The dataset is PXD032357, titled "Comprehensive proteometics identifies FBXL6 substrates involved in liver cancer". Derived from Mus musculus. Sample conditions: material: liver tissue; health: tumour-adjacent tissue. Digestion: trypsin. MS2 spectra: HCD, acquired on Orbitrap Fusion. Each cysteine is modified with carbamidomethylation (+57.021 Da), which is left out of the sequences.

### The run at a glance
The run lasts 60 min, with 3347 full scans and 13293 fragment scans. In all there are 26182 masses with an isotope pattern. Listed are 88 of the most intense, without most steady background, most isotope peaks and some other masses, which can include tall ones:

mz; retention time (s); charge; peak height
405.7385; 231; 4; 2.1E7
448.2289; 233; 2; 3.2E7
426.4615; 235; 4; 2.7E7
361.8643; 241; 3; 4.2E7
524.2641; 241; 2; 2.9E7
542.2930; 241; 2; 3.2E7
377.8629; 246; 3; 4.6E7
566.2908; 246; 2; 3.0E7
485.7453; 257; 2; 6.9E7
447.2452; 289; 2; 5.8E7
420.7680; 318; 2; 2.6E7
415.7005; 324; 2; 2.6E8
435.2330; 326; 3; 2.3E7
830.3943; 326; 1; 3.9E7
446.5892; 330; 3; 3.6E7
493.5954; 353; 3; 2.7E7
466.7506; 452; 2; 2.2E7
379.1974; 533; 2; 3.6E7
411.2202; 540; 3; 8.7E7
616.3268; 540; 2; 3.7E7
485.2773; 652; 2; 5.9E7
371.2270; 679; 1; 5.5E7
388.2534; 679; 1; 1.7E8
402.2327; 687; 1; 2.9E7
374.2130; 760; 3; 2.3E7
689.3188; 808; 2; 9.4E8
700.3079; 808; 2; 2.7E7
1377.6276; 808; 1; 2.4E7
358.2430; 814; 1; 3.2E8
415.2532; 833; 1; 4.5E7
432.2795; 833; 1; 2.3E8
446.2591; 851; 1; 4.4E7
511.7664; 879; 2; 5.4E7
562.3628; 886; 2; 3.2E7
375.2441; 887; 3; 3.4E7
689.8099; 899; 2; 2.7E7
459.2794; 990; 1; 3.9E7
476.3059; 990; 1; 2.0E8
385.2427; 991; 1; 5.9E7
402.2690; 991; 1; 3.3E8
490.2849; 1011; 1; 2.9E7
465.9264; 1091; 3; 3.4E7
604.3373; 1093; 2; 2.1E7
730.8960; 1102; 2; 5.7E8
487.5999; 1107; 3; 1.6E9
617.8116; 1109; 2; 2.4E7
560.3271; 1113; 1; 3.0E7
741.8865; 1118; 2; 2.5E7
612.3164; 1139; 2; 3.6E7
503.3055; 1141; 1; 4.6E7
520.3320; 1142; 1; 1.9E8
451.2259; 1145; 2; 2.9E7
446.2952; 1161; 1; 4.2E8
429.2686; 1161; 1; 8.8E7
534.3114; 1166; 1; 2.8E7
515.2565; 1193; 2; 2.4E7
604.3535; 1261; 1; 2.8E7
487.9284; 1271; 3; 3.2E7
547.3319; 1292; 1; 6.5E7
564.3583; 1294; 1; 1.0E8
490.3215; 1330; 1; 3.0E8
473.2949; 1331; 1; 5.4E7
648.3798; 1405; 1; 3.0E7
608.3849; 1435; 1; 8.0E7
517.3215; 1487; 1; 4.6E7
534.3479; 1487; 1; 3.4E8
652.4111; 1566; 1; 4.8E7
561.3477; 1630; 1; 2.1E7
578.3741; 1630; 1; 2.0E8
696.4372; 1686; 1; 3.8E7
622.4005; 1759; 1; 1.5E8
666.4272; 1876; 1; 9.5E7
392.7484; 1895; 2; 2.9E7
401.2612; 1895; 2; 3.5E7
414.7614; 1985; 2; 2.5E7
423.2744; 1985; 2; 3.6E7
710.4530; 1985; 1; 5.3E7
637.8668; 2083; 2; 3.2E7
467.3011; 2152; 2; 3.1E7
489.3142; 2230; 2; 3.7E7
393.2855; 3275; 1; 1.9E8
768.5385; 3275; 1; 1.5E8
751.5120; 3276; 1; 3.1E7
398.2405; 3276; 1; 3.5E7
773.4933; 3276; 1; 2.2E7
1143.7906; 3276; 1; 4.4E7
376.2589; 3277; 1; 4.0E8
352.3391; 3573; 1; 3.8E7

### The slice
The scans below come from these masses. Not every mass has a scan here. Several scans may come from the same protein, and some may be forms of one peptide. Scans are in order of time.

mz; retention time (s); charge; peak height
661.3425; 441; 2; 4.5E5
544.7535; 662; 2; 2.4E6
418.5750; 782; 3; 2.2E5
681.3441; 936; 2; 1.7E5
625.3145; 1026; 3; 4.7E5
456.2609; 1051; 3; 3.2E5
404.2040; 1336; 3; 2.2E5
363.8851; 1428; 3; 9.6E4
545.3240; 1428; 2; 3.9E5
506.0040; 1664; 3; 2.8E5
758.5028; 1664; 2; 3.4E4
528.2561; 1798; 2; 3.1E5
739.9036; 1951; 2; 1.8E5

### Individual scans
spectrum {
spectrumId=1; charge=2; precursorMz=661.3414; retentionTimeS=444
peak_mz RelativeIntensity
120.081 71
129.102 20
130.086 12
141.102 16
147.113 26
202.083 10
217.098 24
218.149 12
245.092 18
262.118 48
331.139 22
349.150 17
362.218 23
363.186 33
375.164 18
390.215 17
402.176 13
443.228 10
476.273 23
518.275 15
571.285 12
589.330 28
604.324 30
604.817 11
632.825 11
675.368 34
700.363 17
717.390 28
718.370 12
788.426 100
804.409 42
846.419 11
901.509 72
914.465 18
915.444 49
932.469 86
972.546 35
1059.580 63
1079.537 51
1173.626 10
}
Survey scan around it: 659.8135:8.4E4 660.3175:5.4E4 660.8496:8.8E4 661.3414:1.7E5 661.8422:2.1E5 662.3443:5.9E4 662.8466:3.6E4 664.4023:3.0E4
What each peak is: {"147.11": "y1 +K", "363.19": "y3 +SE", "476.27": "y4 +L", "604.32": "y5 +Q", "675.37": "y6 +A", "804.41": "y7 +E", "932.47": "y8 +Q", "1079.54": "y9 +F", "390.22": "b2 +K[+114.0429]F", "518.28": "b3 +Q", "846.42": "b6 +EAQ", "129.10": "y1-H2O", "130.09": "y1-NH3", "914.47": "y8-H2O", "915.44": "y8-NH3", "362.22": "a2", "120.08": "immonium F"}
Best candidate: K[+114.0429]FQEAQLSEK
Confidence: near certain
Source protein: Nuclear pore complex protein Nup155 (Nup155, Q99P88)

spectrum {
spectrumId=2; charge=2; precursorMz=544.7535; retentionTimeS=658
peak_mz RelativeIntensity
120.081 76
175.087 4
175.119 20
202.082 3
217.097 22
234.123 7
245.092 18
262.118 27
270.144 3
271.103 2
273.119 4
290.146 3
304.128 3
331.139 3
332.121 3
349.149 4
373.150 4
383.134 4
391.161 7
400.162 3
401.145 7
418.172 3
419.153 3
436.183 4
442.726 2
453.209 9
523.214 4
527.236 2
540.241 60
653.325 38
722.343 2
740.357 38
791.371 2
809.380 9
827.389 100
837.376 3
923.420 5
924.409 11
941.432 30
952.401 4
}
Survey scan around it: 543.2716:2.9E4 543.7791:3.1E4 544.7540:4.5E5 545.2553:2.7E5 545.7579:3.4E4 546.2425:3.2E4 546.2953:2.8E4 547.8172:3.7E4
What each peak is: {"175.12": "y1 +R", "290.15": "y2 +D", "453.21": "y3 +Y", "540.24": "y4 +S", "653.33": "y5 +I", "740.36": "y6 +S", "827.39": "y7 +S", "941.43": "y8 +N", "262.12": "b2 +FN", "349.15": "b3 +S", "436.18": "b4 +S", "273.12": "y2-NH3", "523.21": "y4-NH3", "722.34": "y6-H2O", "809.38": "y7-H2O", "923.42": "y8-H2O", "924.41": "y8-NH3", "245.09": "b2-NH3", "331.14": "b3-H2O", "332.12": "b3-NH3", "418.17": "b4-H2O", "419.15": "b4-NH3", "234.12": "a2", "202.08": "NS internal", "120.08": "immonium F"}
Best candidate: FNSSISYDR
Confidence: near certain
Source protein: Argininosuccinate lyase (Asl, Q91YI0)

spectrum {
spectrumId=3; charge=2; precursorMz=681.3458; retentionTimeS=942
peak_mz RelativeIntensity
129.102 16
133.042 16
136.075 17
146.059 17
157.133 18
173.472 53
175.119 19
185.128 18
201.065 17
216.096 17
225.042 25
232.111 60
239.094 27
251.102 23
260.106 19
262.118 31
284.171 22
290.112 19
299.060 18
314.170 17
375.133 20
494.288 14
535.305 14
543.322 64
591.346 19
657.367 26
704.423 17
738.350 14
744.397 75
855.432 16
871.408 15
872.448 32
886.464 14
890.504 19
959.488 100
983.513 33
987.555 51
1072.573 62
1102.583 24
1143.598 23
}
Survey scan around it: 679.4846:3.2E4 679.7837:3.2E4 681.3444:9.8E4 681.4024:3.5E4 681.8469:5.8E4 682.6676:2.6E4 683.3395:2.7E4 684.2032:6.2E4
What each peak is: {"591.35": "y4", "704.42": "y5 +L", "890.50": "y6 +W", "987.56": "y7 +P", "494.29": "y7^2", "1102.58": "y8 +D", "260.11": "b2 +CV", "375.13": "b3 +D", "129.10": "y1-H2O", "133.04": "a1", "232.11": "a2"}
Best candidate: CVDPWLTK[+114.0429]TK
Confidence: very likely
Source protein: E3 ubiquitin-protein ligase RNF13 (Rnf13, O54965)

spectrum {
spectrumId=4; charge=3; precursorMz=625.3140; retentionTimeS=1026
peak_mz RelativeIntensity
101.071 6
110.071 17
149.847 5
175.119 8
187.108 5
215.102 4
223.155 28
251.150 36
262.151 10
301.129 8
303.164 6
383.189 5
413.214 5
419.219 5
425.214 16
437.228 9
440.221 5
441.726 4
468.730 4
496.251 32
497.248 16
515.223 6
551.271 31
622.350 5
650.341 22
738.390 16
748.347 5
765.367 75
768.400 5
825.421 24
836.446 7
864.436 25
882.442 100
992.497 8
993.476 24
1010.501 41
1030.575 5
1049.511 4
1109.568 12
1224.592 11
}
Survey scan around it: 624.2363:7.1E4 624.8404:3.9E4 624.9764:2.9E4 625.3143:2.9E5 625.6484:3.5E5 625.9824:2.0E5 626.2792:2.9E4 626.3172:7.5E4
What each peak is: {"175.12": "y1 +R", "262.15": "y2 +S", "425.21": "y3 +Y", "496.25": "y4 +A", "738.39": "y5 +K[+114.0429]", "825.42": "y6 +S", "413.21": "y6^2", "882.44": "y7 +G", "441.73": "y7^2", "1010.50": "y8 +Q", "1109.57": "y9 +V", "1224.59": "y10 +D", "251.15": "b2 +HL", "437.23": "b3 +W", "551.27": "b4 +N", "650.34": "b5 +V", "765.37": "b6 +D", "383.19": "b6^2", "864.44": "b7 +V", "992.50": "b8 +Q", "1049.51": "b9 +G", "993.48": "y8-NH3", "419.22": "b3-H2O", "748.35": "b6-NH3", "223.16": "a2", "622.35": "a5", "836.45": "a7", "187.11": "VD-CO internal", "215.10": "VD internal", "301.13": "WN internal", "515.22": "WNVD internal", "101.07": "immonium Q", "110.07": "immonium H"}
Best candidate: HLWNVDVQGSK[+114.0429]AYSR
Confidence: near certain
Source protein: Argininosuccinate lyase (Asl, Q91YI0)

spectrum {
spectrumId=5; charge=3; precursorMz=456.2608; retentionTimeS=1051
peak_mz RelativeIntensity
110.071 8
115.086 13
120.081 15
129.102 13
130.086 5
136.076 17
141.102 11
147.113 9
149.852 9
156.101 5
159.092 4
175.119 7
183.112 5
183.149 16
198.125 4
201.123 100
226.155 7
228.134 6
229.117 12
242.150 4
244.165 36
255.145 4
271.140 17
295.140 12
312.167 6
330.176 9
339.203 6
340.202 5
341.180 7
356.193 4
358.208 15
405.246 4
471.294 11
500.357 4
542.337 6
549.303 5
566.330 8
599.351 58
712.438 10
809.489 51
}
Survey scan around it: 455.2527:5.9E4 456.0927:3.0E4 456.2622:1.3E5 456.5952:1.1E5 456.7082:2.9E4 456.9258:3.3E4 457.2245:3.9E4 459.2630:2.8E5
What each peak is: {"147.11": "y1 +K", "244.17": "y2 +P", "358.21": "y3 +N", "471.29": "y4 +L", "542.34": "y5 +A", "599.35": "y6 +G", "712.44": "y7 +I", "809.49": "y8 +P", "405.25": "y8^2", "229.12": "b2 +DL", "129.10": "y1-H2O", "130.09": "y1-NH3", "226.16": "y2-H2O", "341.18": "y3-NH3", "271.14": "b4-NH3^2", "201.12": "a2", "228.13": "LN internal", "242.15": "IGA internal", "312.17": "SK[+114.0429]-H2O internal", "330.18": "SK[+114.0429] internal", "339.20": "PIGA internal", "356.19": "GALN internal", "566.33": "PIGALN internal"}
Best candidate: DLSK[+114.0429]PIGALNPK
Confidence: near certain
Source protein: Neurobeachin (Nbea, Q9EPN1) (or a close relative)

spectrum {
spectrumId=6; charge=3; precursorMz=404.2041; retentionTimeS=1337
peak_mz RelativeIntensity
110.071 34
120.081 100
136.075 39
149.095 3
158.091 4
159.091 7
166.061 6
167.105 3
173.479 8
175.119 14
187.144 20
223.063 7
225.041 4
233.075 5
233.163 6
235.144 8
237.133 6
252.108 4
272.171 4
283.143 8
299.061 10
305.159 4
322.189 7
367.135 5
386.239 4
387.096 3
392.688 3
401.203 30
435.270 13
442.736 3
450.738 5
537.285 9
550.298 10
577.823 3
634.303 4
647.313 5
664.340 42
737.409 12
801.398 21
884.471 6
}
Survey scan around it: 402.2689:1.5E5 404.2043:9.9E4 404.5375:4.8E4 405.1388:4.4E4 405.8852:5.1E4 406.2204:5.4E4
What each peak is: {"175.12": "y1 +R", "322.19": "y2 +F", "435.27": "y3 +I", "550.30": "y4 +D", "664.34": "y5 +N", "801.40": "y6 +H", "401.20": "y6^2", "450.74": "y7^2 +V", "158.09": "y1-NH3", "305.16": "y2-NH3", "647.31": "y5-NH3", "392.69": "y6-NH3^2", "283.14": "a2", "237.13": "VH internal", "252.11": "HN internal", "367.14": "HND internal", "110.07": "immonium H", "120.08": "immonium F", "136.08": "immonium Y"}
Best candidate: FYVHNDIFR
Confidence: near certain
Source protein: Ras GTPase-activating protein-binding protein 1 (G3bp1, P97855)

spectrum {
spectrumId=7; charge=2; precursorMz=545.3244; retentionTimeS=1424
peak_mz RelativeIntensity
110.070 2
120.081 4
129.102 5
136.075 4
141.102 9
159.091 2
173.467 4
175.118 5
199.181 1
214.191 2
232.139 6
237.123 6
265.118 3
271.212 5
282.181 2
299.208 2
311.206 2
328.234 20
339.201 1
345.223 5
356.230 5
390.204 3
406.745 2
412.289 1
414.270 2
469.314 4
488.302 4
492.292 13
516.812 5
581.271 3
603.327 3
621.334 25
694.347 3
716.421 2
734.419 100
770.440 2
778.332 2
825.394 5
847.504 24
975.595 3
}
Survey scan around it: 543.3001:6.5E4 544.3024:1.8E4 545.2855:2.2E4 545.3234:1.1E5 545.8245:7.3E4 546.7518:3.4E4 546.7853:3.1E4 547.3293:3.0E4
What each peak is: {"175.12": "y1 +R", "232.14": "y2 +G", "345.22": "y3 +L", "492.29": "y4 +F", "621.33": "y5 +E", "734.42": "y6 +L", "847.50": "y7 +I", "356.23": "b2 +K[+114.0429]I", "469.31": "b3 +L", "603.33": "y5-H2O", "339.20": "b2-NH3", "328.23": "a2", "390.20": "LEF internal", "120.08": "immonium F"}
Best candidate: K[+114.0429]ILEFLGR
Confidence: near certain
Source protein: Sulfotransferase 1A1 (Sult1a1, P52840)

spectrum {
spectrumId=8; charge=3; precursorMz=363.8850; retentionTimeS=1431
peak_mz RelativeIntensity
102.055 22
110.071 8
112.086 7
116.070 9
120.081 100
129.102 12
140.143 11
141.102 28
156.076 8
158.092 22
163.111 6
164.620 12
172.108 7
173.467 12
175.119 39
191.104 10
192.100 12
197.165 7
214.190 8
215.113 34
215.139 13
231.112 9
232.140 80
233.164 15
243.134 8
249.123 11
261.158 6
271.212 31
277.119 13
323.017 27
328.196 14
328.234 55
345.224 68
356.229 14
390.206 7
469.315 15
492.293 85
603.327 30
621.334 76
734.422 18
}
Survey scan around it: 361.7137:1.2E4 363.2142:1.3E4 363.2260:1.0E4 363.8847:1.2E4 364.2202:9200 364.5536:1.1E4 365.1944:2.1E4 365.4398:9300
The same neutral mass as scan 7, at another charge and at about the same time. Recurring here: that scan's b2, b3, y1, y2, y3, y4, y5 and y6.
What each peak is: {"175.12": "y1 +R", "232.14": "y2 +G", "345.22": "y3 +L", "492.29": "y4 +F", "621.33": "y5 +E", "734.42": "y6 +L", "356.23": "b2 +K[+114.0429]I", "469.32": "b3 +L", "158.09": "y1-NH3", "215.11": "y2-NH3", "328.20": "y3-NH3", "603.33": "y5-H2O", "328.23": "a2", "215.14": "LE-CO internal", "233.16": "FL-CO internal", "243.13": "LE internal", "249.12": "EF-CO internal", "261.16": "FL internal", "277.12": "EF internal", "102.06": "immonium E", "112.09": "immonium R-NH3", "120.08": "immonium F"}
Best candidate: K[+114.0429]ILEFLGR
Confidence: near certain
Source protein: Sulfotransferase 1A1 (Sult1a1, P52840)

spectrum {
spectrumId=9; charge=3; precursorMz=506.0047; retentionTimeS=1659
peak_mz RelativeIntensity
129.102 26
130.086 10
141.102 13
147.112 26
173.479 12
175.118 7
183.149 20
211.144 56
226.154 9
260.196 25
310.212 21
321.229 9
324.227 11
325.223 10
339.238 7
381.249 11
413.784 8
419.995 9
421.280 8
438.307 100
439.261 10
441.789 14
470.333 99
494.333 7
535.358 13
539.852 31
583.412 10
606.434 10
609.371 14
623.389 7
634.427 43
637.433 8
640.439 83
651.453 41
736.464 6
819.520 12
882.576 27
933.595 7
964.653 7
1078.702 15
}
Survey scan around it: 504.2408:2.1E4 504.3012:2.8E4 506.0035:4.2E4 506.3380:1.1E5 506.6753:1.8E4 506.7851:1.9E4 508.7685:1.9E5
What each peak is: {"147.11": "y1 +K", "260.20": "y2 +I", "470.33": "y4 +PL", "583.41": "y5 +I", "640.44": "y6 +G", "882.58": "y7 +K[+114.0429]", "441.79": "y7^2", "1078.70": "y9 +PV", "539.85": "y9^2", "226.15": "b2 +KP", "339.24": "b3 +L", "438.31": "b4 +V", "535.36": "b5 +P", "634.43": "b6 +V", "129.10": "y1-H2O", "130.09": "y1-NH3", "321.23": "b3-H2O", "421.28": "b4-NH3", "211.14": "b4-NH3^2", "606.43": "a6", "310.21": "PLV internal", "324.23": "IPL internal", "381.25": "GIPL internal", "609.37": "PVK[+114.0429]GI internal"}
Best candidate: KPLVPVK[+114.0429]GIPLIK
Confidence: near certain
Source protein: Sulfotransferase 1A1 (Sult1a1, P52840)

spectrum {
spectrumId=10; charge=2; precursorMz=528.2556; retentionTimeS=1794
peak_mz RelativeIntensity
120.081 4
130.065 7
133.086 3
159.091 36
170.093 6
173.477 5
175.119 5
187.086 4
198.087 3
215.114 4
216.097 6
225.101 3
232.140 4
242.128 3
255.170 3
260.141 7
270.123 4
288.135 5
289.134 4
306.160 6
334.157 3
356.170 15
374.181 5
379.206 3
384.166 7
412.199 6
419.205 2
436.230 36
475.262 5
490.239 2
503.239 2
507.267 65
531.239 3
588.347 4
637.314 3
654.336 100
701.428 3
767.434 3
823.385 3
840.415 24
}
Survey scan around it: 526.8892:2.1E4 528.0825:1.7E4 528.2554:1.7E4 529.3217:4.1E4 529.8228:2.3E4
What each peak is: {"175.12": "y1 +R", "232.14": "y2 +G", "379.21": "y3 +F", "436.23": "y4 +G", "507.27": "y5 +A", "654.34": "y6 +F", "840.42": "y7 +W", "216.10": "b3 +GGT", "215.11": "y2-NH3", "419.21": "y4-NH3", "490.24": "y5-NH3", "637.31": "y6-NH3", "823.39": "y7-NH3", "412.20": "y7-NH3^2", "198.09": "b3-H2O", "384.17": "b4-H2O", "531.24": "b5-H2O", "260.14": "TW-CO internal", "270.12": "TW-H2O internal", "288.14": "TW internal", "306.16": "WF-CO internal", "334.16": "WF internal", "120.08": "immonium F", "159.09": "immonium W"}
Best candidate: GGTWFAGFGR
Confidence: near certain
Source protein: NADH dehydrogenase [ubiquinone] flavoprotein 1, mitochondrial (Ndufv1, Q91YT0)

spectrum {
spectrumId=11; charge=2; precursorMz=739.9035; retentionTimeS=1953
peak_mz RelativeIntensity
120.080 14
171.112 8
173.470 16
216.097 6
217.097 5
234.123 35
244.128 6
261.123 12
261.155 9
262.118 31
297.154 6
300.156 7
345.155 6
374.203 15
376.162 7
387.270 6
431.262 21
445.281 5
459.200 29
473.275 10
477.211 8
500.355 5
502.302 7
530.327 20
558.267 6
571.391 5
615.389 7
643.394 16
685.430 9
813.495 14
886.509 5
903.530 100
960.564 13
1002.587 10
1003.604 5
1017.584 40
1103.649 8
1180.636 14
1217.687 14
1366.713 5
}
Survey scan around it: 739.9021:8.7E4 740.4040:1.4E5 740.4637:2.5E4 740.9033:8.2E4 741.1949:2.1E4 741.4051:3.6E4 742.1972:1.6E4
What each peak is: {"261.16": "y2 +NK", "431.26": "y4 +GI", "530.33": "y5 +V", "903.53": "y8 +PYI", "1002.59": "y9 +V", "1103.65": "y10 +T", "1217.69": "y11 +N", "262.12": "b2 +NF", "376.16": "b3 +N", "477.21": "b4 +T", "244.13": "y2-NH3", "886.51": "y8-NH3", "459.20": "b4-H2O", "558.27": "b5-H2O", "234.12": "a2", "171.11": "GI internal", "216.10": "NT internal", "261.12": "PY internal", "473.28": "VPYI internal", "120.08": "immonium F"}
Best candidate: NFNTVPYIVGINK
Confidence: near certain
Source protein: Carboxylesterase 1F (Ces1f, Q91WU0) (or a close relative)

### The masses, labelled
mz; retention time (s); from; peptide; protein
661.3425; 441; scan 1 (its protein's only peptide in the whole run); K[+114.0429]FQEAQLSEK; Nup155 (rests on one peptide)
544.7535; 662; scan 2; FNSSISYDR; Asl
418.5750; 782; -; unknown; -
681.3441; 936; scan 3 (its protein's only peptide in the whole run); CVDPWLTK[+114.0429]TK; Rnf13 (rests on one peptide)
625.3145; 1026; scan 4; HLWNVDVQGSK[+114.0429]AYSR; Asl
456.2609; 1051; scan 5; DLSK[+114.0429]PIGALNPK; Nbea (or a close relative)
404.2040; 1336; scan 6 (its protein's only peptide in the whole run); FYVHNDIFR; G3bp1 (rests on one peptide)
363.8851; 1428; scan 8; K[+114.0429]ILEFLGR; Sult1a1
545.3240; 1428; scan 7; K[+114.0429]ILEFLGR; Sult1a1
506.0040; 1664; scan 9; KPLVPVK[+114.0429]GIPLIK; Sult1a1
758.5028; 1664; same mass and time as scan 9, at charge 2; KPLVPVK[+114.0429]GIPLIK; Sult1a1
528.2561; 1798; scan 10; GGTWFAGFGR; Ndufv1
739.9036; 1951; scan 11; NFNTVPYIVGINK; Ces1f (or a close relative)

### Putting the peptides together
- Scans 2 and 4: 2 peptides of Argininosuccinate lyase (Asl, Q91YI0). These scans cover residues 24-47 of its 464 residues.
- Scans 7, 8 and 9: 2 peptides of Sulfotransferase 1A1 (Sult1a1, P52840). These scans cover residues 6-18 and 202-209 of its 291 residues.